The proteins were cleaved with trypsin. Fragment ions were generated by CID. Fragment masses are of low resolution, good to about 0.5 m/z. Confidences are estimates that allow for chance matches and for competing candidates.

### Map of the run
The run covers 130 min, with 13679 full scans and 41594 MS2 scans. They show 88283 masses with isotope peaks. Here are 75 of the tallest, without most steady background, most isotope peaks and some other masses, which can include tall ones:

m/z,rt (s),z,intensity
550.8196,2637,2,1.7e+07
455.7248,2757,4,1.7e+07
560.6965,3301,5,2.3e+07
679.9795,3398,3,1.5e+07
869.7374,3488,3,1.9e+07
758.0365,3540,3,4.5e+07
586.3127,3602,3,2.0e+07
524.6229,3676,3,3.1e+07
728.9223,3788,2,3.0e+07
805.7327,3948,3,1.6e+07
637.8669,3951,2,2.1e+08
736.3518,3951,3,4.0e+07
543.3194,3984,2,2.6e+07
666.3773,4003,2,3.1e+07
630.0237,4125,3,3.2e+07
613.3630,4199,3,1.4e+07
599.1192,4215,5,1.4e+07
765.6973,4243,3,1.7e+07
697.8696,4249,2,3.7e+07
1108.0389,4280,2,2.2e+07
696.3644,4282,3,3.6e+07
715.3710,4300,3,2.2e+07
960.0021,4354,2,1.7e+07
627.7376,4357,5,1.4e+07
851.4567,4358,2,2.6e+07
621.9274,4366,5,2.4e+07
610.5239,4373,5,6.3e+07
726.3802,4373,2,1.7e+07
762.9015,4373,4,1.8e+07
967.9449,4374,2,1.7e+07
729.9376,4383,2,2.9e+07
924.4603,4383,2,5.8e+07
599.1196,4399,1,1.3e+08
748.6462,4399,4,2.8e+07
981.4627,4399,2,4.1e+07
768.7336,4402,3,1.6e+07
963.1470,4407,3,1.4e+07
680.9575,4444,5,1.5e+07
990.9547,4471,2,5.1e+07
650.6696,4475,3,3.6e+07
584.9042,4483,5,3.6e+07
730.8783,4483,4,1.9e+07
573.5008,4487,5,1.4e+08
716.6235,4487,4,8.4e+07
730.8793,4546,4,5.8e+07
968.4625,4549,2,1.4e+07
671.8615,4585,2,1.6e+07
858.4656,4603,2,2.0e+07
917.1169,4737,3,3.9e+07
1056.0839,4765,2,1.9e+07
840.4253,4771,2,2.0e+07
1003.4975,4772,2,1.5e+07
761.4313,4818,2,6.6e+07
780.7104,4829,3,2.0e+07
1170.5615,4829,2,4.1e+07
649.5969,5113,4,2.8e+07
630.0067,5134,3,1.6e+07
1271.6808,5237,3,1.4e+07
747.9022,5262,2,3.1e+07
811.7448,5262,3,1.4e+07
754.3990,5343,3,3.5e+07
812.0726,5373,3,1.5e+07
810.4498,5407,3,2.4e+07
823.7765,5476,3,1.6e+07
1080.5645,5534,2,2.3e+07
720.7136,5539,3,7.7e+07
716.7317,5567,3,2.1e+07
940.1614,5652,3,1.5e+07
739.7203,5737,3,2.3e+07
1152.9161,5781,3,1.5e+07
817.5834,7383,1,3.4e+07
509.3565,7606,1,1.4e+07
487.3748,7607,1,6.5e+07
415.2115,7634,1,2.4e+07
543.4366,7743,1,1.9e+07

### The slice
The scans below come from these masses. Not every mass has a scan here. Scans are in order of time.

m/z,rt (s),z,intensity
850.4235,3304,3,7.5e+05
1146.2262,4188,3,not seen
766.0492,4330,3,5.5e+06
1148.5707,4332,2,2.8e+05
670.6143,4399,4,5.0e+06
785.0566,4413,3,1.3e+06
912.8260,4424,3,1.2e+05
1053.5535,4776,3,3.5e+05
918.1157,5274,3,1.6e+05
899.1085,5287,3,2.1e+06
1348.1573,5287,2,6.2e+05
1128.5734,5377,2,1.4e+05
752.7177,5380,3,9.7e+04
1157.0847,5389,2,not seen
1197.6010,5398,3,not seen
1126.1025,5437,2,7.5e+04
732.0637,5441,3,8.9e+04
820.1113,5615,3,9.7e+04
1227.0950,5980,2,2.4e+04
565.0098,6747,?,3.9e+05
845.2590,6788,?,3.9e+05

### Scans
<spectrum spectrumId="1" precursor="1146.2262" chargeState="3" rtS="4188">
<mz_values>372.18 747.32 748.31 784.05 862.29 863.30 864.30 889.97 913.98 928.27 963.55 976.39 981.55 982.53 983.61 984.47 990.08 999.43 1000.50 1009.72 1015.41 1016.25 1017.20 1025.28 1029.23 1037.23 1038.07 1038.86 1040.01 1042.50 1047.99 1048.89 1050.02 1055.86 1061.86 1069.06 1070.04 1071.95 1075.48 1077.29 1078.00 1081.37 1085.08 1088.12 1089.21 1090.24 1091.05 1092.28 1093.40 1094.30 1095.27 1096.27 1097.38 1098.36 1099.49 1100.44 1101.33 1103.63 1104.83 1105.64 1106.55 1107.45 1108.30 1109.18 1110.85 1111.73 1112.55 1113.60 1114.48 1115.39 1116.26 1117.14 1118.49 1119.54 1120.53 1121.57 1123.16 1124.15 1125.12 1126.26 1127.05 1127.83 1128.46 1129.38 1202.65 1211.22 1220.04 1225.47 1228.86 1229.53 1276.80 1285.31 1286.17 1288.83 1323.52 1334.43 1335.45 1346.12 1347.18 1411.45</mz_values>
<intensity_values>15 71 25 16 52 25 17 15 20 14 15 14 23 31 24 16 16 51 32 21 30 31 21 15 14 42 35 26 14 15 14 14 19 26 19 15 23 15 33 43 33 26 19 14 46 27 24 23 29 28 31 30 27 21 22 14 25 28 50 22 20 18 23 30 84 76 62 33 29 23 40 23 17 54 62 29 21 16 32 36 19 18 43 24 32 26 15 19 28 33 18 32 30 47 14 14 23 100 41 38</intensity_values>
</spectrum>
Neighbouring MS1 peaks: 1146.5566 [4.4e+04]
Possible identities: {"LTGSC[Carbamidomethyl]SYVIFQNKEQDLEVLLHN[Deamidated]GAC[Carbamidomethyl]SPGAK": "85%"}
Annotated peaks: {"372.18": "y(4)+", "747.32": "y(8)+", "748.31": "y(8)+ 13C", "784.05": "y(15)++", "862.29": "y(9)+", "863.30": "y(9)+ 13C", "981.55": "b(9)+", "999.43": "y(10)+", "1000.50": "y(10)+ 13C", "1128.46": "b(10)+", "1129.38": "b(10)+ 13C", "1225.47": "y(12)+", "1228.86": "y(22)++", "1285.31": "y(23)++", "1346.12": "b(23)++"}

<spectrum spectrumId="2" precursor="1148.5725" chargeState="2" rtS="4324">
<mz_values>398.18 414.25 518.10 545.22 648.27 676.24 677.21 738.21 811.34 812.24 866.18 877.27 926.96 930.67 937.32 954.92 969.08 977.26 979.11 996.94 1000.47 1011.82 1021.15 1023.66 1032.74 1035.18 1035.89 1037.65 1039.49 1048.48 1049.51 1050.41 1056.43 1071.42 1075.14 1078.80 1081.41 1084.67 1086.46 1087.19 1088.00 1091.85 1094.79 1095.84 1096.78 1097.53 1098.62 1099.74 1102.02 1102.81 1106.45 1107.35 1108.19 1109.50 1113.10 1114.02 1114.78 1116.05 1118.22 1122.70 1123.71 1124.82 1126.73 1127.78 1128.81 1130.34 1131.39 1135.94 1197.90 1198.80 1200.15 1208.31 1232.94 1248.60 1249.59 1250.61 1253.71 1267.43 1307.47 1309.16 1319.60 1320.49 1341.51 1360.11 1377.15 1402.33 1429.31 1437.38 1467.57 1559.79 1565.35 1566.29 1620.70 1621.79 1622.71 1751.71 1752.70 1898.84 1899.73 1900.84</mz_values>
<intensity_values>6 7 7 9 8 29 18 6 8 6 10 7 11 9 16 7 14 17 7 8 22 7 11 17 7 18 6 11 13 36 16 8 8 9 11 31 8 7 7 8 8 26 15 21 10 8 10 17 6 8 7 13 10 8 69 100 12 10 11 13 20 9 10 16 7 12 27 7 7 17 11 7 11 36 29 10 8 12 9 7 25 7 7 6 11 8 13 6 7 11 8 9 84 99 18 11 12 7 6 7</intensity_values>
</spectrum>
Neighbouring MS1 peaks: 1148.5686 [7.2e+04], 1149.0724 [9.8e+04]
Possible identities: {"LHFFMPGFAPLTAQGSQQYR": "99%"}
Annotated peaks: {"398.18": "b(3)+", "545.22": "b(4)+", "648.27": "a(5)+", "676.24": "b(5)+", "738.21": "y(6)+", "937.32": "y(8)+", "977.26": "b(8)+", "1023.66": "y(18)++", "1048.48": "b(9)+", "1049.51": "b(9)+ 13C", "1091.85": "y(19)++", "1248.60": "y(11)+", "1249.59": "y(11)+ 13C", "1319.60": "y(12)+", "1320.49": "y(12)+ 13C", "1341.51": "b(12)-H2O+", "1620.70": "y(15)+", "1621.79": "y(15)+ 13C", "1751.71": "y(16)+", "1752.70": "y(16)+ 13C", "1898.84": "y(17)+", "1899.73": "y(17)+ 13C"}

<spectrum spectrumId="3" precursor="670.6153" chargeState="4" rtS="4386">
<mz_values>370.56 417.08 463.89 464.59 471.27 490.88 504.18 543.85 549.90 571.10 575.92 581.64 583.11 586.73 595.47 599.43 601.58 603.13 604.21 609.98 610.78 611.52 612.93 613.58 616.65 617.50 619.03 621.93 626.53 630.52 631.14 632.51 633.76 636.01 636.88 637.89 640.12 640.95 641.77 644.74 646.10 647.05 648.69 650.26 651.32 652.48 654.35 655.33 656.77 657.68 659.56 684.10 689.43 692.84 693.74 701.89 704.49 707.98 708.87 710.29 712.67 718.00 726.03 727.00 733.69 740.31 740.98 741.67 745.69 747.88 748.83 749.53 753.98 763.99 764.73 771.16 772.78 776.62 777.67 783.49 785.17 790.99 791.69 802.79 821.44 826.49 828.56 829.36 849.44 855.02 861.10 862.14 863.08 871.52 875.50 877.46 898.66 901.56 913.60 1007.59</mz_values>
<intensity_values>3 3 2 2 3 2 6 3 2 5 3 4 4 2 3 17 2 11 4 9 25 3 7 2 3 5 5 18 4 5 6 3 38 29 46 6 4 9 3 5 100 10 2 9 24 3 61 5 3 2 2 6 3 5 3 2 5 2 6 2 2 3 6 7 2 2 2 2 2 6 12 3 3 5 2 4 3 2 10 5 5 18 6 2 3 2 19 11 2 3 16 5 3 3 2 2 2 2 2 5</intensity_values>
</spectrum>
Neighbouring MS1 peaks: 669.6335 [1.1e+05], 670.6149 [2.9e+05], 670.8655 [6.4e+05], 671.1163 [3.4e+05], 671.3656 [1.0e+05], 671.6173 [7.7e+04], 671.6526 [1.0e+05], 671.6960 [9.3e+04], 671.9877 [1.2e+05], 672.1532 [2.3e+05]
Possible identities: {"VPIENIISSYRPGTLLWHVSNQR": "99%"}
Annotated peaks: {"504.18": "y(4)+", "603.13": "y(5)+", "604.21": "y(5)+ 13C", "636.88": "b(11)++", "740.31": "y(6)+", "790.99": "y(20)+++", "828.56": "y(21)+++", "861.10": "y(22)+++"}

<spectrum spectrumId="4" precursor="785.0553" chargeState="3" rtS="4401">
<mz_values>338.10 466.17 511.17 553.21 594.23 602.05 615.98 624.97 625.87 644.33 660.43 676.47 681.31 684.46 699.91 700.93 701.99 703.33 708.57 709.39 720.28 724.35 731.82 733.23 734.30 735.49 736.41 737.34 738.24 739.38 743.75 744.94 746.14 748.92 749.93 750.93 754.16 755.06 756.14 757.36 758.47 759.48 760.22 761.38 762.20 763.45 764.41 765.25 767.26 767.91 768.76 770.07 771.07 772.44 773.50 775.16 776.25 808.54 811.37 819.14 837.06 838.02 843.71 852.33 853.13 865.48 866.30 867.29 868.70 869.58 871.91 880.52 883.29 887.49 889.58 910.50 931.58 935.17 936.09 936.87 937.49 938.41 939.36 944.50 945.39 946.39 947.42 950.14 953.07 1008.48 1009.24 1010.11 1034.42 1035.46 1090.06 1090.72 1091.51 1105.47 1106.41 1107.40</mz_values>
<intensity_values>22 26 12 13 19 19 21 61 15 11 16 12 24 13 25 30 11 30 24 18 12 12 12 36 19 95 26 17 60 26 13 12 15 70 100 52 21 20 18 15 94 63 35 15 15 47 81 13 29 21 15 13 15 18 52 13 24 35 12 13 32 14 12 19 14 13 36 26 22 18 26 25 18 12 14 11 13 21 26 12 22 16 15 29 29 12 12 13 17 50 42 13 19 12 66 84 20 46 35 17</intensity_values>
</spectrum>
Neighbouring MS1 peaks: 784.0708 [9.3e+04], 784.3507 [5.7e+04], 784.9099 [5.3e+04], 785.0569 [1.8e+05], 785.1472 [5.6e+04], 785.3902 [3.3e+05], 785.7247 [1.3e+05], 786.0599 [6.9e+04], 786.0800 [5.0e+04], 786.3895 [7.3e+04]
Possible identities: {"[Carbamidomethyl]-LHFFMPGFAPLTAQGSQQYR": "45%", "LH[Carbamidomethyl]FFMPGFAPLTAQGSQQYR": "15%", "LHFFM[Carbamidomethyl]PGFAPLTAQGSQQYR": "10%"}
Annotated peaks under the best match: {"338.10": "y(2)+", "466.17": "y(3)+", "594.23": "y(4)+", "602.05": "b(10)++ or b(4)+", "624.97": "y(11)++", "660.43": "y(12)++", "681.31": "y(5)+", "733.23": "b(5)+", "734.30": "b(5)+ 13C", "738.24": "y(6)+", "739.38": "y(6)+ 13C", "808.54": "b(14)++", "837.06": "b(15)++", "866.30": "y(7)+", "867.29": "y(7)+ 13C", "880.52": "b(16)++", "937.49": "y(8)+", "938.41": "y(8)+ 13C", "944.50": "b(17)++", "950.14": "y(17)++", "1008.48": "b(18)++", "1034.42": "b(8)+", "1035.46": "b(8)+ 13C", "1090.06": "b(19)++", "1105.47": "b(9)+", "1106.41": "b(9)+ 13C"}

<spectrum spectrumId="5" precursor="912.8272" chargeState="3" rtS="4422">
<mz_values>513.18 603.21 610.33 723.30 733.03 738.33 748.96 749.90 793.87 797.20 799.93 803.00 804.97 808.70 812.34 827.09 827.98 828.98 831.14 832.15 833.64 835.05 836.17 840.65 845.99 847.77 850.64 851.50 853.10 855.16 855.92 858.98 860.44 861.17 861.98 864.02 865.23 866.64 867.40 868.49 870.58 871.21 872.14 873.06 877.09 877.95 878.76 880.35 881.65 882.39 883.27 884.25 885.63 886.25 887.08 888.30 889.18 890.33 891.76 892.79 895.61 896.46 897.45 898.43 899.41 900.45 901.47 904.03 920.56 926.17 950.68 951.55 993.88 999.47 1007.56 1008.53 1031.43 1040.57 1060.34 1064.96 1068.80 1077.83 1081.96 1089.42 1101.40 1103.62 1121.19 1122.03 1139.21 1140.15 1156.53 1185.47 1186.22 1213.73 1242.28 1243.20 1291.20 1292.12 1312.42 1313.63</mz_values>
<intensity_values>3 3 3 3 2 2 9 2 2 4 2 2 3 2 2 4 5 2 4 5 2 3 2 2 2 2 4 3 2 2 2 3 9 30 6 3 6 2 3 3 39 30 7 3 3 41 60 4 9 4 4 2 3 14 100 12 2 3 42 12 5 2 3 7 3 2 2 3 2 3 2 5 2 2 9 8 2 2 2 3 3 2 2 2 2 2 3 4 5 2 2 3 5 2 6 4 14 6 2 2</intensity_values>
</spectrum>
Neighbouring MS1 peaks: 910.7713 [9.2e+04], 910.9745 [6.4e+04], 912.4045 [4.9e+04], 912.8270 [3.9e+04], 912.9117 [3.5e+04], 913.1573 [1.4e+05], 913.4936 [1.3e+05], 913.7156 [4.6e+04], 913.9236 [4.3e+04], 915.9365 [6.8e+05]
Possible identities: no peptide assigned

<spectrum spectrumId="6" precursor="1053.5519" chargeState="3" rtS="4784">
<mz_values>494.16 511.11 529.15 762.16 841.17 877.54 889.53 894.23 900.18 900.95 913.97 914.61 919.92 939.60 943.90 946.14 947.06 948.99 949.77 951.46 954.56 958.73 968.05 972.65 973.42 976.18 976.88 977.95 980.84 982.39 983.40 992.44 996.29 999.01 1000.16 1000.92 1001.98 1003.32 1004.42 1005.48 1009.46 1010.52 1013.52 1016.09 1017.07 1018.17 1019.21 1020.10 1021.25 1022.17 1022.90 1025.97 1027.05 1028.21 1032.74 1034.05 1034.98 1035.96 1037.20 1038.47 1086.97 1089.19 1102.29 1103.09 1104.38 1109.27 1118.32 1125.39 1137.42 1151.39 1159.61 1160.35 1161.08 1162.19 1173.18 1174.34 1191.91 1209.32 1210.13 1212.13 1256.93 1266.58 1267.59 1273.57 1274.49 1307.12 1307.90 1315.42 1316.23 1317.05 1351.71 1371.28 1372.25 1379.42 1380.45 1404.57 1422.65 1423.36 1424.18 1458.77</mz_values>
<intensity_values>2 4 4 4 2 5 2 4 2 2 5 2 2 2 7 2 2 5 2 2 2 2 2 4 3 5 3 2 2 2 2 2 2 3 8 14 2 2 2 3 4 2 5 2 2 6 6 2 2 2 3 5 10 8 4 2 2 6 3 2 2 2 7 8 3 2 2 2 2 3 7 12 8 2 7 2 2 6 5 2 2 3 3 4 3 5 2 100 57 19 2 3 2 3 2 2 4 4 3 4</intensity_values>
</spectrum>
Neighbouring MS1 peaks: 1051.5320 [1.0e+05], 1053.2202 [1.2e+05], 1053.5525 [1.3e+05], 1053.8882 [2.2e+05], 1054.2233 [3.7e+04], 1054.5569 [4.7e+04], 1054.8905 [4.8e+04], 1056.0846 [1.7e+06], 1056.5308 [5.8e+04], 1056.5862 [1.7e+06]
Possible identities: {"ELASQPDVDGFLVGGASLKPEFVDIINAKQ at M+1": "50%", "ELASQ[Deamidated]PDVDGFLVGGASLKPEFVDIINAKQ": "25%"}
Annotated peaks under the best match: {"529.15": "b(5)+", "894.23": "y(17)++", "1000.16": "y(19)++", "1102.29": "y(21)++", "1209.32": "y(23)++", "1273.57": "y(11)+", "1274.49": "y(11)+ 13C", "1315.42": "y(25)++", "1379.42": "y(26)++"}

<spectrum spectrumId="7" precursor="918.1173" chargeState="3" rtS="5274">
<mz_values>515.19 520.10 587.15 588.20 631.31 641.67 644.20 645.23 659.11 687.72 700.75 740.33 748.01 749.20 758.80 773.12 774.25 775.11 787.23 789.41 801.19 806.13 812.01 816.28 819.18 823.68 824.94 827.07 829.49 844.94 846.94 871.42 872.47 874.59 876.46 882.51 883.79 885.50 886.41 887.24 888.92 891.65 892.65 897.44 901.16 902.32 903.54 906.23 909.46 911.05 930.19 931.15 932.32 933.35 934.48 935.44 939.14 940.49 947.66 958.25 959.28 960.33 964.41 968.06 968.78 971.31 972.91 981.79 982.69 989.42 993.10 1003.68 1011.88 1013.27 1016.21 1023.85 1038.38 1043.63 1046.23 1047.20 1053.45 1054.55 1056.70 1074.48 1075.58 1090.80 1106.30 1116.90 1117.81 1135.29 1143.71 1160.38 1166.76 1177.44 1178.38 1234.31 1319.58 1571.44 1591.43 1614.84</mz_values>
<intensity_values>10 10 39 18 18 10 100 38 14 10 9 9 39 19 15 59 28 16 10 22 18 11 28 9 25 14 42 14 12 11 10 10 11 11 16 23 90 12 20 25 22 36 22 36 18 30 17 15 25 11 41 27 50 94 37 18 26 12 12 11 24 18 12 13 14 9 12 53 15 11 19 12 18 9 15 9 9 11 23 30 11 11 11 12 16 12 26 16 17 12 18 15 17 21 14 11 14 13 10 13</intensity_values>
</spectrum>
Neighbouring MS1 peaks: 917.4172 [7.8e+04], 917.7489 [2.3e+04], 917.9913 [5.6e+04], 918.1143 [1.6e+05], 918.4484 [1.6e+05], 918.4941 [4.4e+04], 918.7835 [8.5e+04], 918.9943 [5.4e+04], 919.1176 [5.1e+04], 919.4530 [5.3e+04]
Possible identities: {"SADFVVEAIGDDVGTLGFSVE[Carbamidomethyl]GPSQAK": "15%", "SADFVVEAIGDDVGTLGFSVEGPSQAK[Carbamidomethyl]": "10%"}
Annotated peaks under the best match: {"520.10": "b(5)+", "587.15": "y(6)+", "588.20": "y(6)+ 13C", "773.12": "y(7)+", "774.25": "y(7)+ 13C", "801.19": "b(8)-H2O+", "819.18": "b(8)+", "823.68": "b(17)++", "824.94": "y(16)++", "882.51": "y(17)++", "897.44": "b(18)++", "911.05": "y(18)++", "932.32": "b(9)+", "959.28": "y(9)+", "960.33": "y(9)+ 13C", "971.31": "b(10)-H2O+", "1106.30": "y(10)+", "1116.90": "y(22)++", "1160.38": "b(23)++"}

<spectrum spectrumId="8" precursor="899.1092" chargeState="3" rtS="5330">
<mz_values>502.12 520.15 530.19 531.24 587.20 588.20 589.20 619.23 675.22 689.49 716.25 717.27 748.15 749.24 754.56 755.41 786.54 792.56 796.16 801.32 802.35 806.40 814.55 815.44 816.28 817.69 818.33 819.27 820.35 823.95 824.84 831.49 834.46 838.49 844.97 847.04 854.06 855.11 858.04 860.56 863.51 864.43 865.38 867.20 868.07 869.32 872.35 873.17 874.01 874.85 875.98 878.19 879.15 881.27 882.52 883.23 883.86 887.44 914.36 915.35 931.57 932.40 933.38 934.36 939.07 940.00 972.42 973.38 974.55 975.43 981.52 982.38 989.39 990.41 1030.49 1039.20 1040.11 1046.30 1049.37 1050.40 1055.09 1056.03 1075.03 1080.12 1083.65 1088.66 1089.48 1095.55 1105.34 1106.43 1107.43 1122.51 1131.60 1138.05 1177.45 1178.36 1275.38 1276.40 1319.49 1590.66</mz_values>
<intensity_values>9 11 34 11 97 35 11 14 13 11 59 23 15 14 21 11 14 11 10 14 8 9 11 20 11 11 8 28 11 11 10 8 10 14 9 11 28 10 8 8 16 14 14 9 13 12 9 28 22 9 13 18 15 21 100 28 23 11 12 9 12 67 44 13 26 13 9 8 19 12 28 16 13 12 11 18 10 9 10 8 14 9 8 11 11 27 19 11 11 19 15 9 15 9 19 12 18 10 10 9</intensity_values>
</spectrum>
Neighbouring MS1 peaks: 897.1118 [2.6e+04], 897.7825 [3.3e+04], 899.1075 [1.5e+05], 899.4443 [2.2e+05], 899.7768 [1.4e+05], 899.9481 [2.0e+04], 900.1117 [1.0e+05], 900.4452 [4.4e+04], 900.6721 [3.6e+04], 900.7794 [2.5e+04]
Possible identities: {"SADFVVEAIGDDVGTLGFSVEGPSQAK": "99%"}
Annotated peaks: {"502.12": "b(5)-H2O+", "520.15": "b(5)+", "530.19": "y(5)+", "531.24": "y(5)+ 13C", "587.20": "y(6)+", "588.20": "y(6)+ 13C", "619.23": "b(6)+", "689.49": "y(14)++", "716.25": "y(7)+", "717.27": "y(7)+ 13C", "801.32": "b(8)-H2O+", "802.35": "b(8)-H2O+ 13C", "819.27": "b(8)+", "820.35": "b(8)+ 13C", "823.95": "b(17)++", "854.06": "y(17)++", "882.52": "y(18)++", "914.36": "b(9)-H2O+", "915.35": "b(9)-H2O+ 13C", "932.40": "b(9)+", "933.38": "b(9)+ 13C", "939.07": "y(19)++", "974.55": "y(20)++", "989.39": "b(10)+", "1039.20": "y(21)++", "1049.37": "y(10)+", "1050.40": "y(10)+ 13C", "1055.09": "b(21)++", "1083.65": "b(22)++", "1088.66": "y(22)++", "1106.43": "y(11)+", "1107.43": "y(11)+ 13C", "1138.05": "y(23)++"}

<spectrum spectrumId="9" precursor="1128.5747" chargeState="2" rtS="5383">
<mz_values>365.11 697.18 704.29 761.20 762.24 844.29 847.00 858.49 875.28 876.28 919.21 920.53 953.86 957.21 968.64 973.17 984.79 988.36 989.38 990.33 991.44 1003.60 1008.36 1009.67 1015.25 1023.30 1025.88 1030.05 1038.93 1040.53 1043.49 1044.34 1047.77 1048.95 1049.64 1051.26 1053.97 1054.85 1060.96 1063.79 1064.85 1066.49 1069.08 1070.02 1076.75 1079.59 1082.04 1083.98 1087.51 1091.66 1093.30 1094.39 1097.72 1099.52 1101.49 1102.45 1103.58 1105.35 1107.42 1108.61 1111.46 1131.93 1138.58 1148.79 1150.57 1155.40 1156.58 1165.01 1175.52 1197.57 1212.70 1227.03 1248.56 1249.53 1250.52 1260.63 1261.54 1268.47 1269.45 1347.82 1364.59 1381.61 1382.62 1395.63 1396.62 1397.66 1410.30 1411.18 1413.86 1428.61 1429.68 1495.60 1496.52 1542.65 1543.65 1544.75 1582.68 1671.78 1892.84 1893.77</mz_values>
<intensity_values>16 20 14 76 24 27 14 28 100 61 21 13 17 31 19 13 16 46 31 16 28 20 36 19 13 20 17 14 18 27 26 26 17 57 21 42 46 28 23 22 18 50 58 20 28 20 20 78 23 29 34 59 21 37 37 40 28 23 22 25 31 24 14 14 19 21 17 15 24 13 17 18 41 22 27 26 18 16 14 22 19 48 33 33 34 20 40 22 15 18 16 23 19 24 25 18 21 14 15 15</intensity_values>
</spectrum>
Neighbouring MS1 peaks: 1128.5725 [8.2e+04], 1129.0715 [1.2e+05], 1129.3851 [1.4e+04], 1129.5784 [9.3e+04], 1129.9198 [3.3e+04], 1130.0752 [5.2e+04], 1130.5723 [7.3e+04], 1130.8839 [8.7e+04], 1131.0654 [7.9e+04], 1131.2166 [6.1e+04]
Possible identities: {"AVANETGAFFFLINGPEIMSK": "99%"}
Annotated peaks: {"365.11": "y(3)+", "697.18": "b(8)-NH3+", "704.29": "y(6)+", "761.20": "y(7)+", "762.24": "y(7)+ 13C", "844.29": "b(9)-NH3+", "875.28": "y(8)+", "876.28": "y(8)+ 13C", "988.36": "y(9)+", "989.38": "y(9)+ 13C", "991.44": "b(10)-NH3+", "1008.36": "b(10)+", "1043.49": "y(19)++", "1093.30": "y(20)++", "1101.49": "y(10)+", "1155.40": "b(11)+", "1156.58": "b(11)+ 13C", "1248.56": "y(11)+", "1249.53": "y(11)+ 13C", "1250.52": "b(12)-H2O+", "1268.47": "b(12)+", "1269.45": "b(12)+ 13C", "1364.59": "b(13)-NH3+", "1381.61": "b(13)+", "1382.62": "b(13)+ 13C", "1395.63": "y(12)+", "1396.62": "y(12)+ 13C", "1495.60": "b(14)+", "1496.52": "b(14)+ 13C", "1542.65": "y(13)+", "1543.65": "y(13)+ 13C"}

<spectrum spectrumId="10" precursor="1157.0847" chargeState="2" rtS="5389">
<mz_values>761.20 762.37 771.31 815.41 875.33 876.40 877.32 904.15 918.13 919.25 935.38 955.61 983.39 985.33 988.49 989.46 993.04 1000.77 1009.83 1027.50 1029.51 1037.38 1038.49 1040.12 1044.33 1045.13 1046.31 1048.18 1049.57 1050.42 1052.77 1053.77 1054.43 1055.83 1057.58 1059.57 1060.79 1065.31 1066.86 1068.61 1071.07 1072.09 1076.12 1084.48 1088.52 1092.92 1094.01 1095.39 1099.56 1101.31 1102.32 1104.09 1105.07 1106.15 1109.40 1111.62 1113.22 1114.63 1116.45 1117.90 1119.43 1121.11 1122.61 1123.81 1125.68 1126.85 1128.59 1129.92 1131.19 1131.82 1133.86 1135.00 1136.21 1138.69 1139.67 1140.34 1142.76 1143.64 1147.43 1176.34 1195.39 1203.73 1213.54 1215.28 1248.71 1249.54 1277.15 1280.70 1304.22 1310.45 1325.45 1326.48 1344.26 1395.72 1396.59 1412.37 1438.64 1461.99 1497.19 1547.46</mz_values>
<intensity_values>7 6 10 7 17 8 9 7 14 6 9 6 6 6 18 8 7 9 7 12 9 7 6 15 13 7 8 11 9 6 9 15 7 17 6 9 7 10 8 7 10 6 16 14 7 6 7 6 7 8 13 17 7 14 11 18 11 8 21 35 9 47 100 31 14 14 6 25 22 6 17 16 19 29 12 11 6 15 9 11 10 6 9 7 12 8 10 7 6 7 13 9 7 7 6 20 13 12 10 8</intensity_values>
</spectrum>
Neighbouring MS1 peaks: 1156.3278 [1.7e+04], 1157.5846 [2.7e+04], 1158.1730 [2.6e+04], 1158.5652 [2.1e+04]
Possible identities: {"[Carbamidomethyl]-AVANETGAFFFLINGPEIMSK": "35%"}
Annotated peaks: {"761.20": "y(7)+", "771.31": "b(8)+", "875.33": "y(8)+", "876.40": "y(8)+ 13C", "988.49": "y(9)+", "989.46": "y(9)+ 13C", "1065.31": "b(10)+", "1195.39": "b(11)-NH3+", "1248.71": "y(11)+", "1249.54": "y(11)+ 13C", "1325.45": "b(12)+", "1326.48": "b(12)+ 13C", "1395.72": "y(12)+", "1396.59": "y(12)+ 13C", "1438.64": "b(13)+"}

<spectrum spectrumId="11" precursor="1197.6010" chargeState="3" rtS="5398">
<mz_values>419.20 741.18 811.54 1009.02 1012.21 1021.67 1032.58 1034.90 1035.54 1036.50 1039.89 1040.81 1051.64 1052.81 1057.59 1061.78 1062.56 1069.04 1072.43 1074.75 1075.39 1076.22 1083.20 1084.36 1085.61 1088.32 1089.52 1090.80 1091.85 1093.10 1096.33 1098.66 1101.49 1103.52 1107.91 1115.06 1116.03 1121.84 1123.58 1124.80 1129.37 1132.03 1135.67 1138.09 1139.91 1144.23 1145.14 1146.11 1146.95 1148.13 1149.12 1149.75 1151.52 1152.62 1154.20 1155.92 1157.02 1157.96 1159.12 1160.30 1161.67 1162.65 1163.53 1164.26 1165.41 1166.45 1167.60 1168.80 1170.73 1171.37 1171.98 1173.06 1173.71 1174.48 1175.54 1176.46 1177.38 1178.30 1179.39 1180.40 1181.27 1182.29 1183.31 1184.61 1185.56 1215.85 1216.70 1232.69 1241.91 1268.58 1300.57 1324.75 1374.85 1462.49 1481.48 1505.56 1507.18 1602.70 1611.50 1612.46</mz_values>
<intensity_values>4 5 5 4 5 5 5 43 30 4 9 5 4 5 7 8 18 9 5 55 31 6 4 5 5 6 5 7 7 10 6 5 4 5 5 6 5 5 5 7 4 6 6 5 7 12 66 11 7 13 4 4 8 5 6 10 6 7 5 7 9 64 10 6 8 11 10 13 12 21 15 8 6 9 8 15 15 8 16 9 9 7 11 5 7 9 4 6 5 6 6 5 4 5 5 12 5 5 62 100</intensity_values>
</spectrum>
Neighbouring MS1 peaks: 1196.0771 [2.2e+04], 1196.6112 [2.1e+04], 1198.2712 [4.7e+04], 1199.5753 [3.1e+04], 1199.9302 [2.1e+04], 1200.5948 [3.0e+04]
Possible identities: {"GTPIPDSSSTLASGEFTGVKELDDISQEIAQLQR at M+1": "30%"}
Annotated peaks: {"1072.43": "y(9)+", "1074.75": "y(30)+++", "1160.30": "y(20)++", "1185.56": "y(10)+", "1300.57": "y(11)+", "1374.85": "y(25)++", "1505.56": "y(28)++", "1611.50": "y(30)++"}

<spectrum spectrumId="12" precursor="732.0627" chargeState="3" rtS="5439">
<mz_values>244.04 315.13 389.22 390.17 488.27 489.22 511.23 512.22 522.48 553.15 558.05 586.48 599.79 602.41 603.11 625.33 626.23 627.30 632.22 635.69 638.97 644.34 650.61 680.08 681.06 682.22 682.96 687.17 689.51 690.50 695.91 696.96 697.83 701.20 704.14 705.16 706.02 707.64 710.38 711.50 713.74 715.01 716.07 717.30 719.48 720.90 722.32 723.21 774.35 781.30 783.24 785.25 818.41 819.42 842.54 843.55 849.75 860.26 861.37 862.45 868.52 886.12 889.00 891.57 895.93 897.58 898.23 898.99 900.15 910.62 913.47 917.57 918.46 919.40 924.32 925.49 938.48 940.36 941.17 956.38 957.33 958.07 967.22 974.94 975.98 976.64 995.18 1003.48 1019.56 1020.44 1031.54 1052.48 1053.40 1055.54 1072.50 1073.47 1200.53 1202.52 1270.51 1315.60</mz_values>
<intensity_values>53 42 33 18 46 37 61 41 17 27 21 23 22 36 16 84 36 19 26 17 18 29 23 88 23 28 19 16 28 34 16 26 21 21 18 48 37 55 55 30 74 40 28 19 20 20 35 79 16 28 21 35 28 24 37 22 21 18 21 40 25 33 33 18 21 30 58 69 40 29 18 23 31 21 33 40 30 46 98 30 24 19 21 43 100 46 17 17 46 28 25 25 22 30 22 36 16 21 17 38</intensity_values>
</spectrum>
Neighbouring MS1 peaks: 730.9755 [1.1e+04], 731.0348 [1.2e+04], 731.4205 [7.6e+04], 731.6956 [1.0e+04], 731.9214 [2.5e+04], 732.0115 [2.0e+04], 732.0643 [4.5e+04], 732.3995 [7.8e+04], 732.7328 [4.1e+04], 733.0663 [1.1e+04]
Possible identities: {"GVPVAEEVSALFAGELNPVAPK": "90%"}
Annotated peaks: {"244.04": "y(2)+", "315.13": "y(3)+", "511.23": "y(5)+", "553.15": "b(6)+", "625.33": "y(6)+", "626.23": "y(6)+ 13C", "635.69": "b(13)++", "682.22": "b(7)+", "707.64": "y(14)++", "781.30": "b(8)+", "785.25": "b(16)++", "842.54": "b(17)++", "868.52": "b(9)+", "886.12": "y(17)++", "924.32": "y(9)+", "940.36": "b(19)++", "975.98": "b(20)++", "1019.56": "y(20)++", "1052.48": "b(11)+", "1270.51": "b(13)+"}

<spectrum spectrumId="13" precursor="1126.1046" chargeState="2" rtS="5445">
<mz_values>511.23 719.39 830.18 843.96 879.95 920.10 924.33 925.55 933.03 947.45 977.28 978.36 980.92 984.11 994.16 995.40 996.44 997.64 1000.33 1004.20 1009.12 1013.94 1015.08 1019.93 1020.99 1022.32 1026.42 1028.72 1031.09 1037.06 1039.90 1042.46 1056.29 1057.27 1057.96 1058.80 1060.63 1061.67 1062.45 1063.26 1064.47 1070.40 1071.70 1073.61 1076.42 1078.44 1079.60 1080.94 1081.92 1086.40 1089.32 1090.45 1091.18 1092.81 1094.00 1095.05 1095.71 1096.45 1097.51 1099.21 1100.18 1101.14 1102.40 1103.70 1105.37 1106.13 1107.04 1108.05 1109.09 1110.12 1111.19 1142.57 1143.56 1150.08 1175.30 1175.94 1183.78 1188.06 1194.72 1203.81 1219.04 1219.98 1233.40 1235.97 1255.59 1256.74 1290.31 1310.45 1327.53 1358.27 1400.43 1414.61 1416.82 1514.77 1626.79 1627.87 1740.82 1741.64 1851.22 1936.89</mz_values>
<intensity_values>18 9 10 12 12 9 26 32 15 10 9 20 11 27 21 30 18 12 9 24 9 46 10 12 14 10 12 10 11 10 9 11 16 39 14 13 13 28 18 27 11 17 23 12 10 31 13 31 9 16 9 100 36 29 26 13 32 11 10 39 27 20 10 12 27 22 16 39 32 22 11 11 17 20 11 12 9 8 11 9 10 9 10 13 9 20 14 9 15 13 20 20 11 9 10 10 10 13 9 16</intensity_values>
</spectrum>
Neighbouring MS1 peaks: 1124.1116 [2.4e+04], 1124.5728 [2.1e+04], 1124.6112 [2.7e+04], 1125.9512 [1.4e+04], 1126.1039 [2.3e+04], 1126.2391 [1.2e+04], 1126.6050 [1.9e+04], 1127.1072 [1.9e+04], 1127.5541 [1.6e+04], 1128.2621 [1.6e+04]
Possible identities: {"[Carbamidomethyl]-GVPVAEEVSALFAGELNPVAPK": "40%"}
Annotated peaks: {"511.23": "y(5)+", "924.33": "y(9)+", "925.55": "b(9)+", "978.36": "b(10)-H2O+ or y(10)-NH3+", "995.40": "y(10)+", "1142.57": "y(11)+", "1255.59": "y(12)+", "1327.53": "b(13)+", "1626.79": "b(16)+", "1627.87": "b(16)+ 13C", "1740.82": "b(17)+", "1741.64": "b(17)+ 13C", "1936.89": "b(19)+"}

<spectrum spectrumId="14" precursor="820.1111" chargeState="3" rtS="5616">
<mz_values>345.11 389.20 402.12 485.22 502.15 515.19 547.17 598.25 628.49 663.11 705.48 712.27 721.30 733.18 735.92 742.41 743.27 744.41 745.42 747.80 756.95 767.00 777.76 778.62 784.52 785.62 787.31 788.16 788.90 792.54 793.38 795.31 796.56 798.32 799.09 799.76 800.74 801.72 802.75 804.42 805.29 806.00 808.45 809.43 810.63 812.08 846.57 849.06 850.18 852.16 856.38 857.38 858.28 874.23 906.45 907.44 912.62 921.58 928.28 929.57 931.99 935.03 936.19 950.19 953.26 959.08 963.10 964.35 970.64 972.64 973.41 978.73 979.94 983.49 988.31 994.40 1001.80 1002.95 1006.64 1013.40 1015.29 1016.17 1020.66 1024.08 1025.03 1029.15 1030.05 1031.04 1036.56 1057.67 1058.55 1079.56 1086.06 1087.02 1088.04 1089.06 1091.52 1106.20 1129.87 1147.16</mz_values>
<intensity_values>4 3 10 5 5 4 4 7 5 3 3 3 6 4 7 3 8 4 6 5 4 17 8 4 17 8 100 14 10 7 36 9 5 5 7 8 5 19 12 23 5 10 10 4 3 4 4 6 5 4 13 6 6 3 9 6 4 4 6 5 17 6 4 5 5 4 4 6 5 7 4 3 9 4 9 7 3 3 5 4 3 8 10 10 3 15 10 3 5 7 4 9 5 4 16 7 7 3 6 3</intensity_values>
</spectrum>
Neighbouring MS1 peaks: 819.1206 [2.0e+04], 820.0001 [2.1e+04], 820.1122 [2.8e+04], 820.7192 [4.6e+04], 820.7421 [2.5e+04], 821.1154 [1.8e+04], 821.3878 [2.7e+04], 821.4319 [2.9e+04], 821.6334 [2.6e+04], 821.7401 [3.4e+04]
Possible identities: {"[Carbamidomethyl]-TVEVPYKGDVENTILDILGGLR": "55%", "TVE[Carbamidomethyl]VPYKGDVENTILDILGGLR": "10%"}
Annotated peaks under the best match: {"402.12": "y(4)+", "628.49": "y(6)+", "793.38": "y(15)++", "801.72": "b(14)++", "856.38": "y(8)+ or b(7)-H2O+", "1029.15": "b(18)++"}

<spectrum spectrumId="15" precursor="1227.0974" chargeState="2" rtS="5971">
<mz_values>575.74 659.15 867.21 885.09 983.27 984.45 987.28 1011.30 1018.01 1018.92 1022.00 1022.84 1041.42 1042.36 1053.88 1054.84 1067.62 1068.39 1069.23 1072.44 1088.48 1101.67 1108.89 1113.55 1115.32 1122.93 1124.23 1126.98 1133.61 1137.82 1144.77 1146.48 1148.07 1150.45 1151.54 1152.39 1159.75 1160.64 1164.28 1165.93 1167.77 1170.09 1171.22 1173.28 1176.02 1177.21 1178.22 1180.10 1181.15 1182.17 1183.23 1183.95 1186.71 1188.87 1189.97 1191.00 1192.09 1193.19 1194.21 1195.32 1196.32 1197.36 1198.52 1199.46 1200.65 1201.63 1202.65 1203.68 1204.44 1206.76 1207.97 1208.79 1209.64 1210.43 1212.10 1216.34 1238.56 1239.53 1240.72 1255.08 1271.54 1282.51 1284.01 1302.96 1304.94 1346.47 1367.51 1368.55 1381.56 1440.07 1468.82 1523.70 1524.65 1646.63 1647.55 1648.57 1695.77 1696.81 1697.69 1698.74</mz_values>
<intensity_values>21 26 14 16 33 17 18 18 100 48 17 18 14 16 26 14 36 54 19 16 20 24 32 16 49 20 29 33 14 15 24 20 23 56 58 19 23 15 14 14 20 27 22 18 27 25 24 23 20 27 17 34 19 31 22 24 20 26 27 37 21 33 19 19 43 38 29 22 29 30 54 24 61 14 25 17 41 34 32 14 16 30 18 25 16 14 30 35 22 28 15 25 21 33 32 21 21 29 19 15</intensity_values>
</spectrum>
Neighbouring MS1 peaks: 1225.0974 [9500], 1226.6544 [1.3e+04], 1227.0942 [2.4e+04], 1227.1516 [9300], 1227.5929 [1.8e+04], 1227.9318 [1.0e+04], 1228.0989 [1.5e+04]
Possible identities: {"[Carbamidomethyl]-GQEDGDVGDGVEGPVQEVLDLLR": "40%"}
Annotated peaks: {"659.15": "b(6)+", "987.28": "b(10)+", "1068.39": "b(11)-H2O+", "1069.23": "b(11)-H2O+ 13C", "1170.09": "y(22)++", "1238.56": "y(11)+", "1239.53": "y(11)+ 13C", "1367.51": "y(12)+", "1468.82": "b(15)+", "1523.70": "y(14)+", "1524.65": "y(14)+ 13C", "1695.77": "y(16)+"}

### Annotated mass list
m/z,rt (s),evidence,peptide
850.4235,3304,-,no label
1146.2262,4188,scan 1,LTGSC[Carbamidomethyl]SYVIFQNKEQDLEVLLHN[Deamidated]GAC[Carbamidomethyl]SPGAK
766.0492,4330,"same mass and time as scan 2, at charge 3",LHFFMPGFAPLTAQGSQQYR
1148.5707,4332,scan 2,LHFFMPGFAPLTAQGSQQYR
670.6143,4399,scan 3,VPIENIISSYRPGTLLWHVSNQR
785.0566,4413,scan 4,[Carbamidomethyl]-LHFFMPGFAPLTAQGSQQYR (only a guess)
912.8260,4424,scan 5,no label
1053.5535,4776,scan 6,ELASQPDVDGFLVGGASLKPEFVDIINAKQ at M+1 (uncertain)
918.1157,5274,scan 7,SADFVVEAIGDDVGTLGFSVE[Carbamidomethyl]GPSQAK (only a guess)
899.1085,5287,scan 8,SADFVVEAIGDDVGTLGFSVEGPSQAK
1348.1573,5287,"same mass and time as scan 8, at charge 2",SADFVVEAIGDDVGTLGFSVEGPSQAK
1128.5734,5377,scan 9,AVANETGAFFFLINGPEIMSK
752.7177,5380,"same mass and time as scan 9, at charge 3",AVANETGAFFFLINGPEIMSK
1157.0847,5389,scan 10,[Carbamidomethyl]-AVANETGAFFFLINGPEIMSK (only a guess)
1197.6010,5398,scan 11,GTPIPDSSSTLASGEFTGVKELDDISQEIAQLQR at M+1 (only a guess)
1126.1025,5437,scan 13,[Carbamidomethyl]-GVPVAEEVSALFAGELNPVAPK (only a guess)
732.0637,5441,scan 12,GVPVAEEVSALFAGELNPVAPK
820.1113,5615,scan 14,[Carbamidomethyl]-TVEVPYKGDVENTILDILGGLR (uncertain)
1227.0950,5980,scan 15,[Carbamidomethyl]-GQEDGDVGDGVEGPVQEVLDLLR (only a guess)
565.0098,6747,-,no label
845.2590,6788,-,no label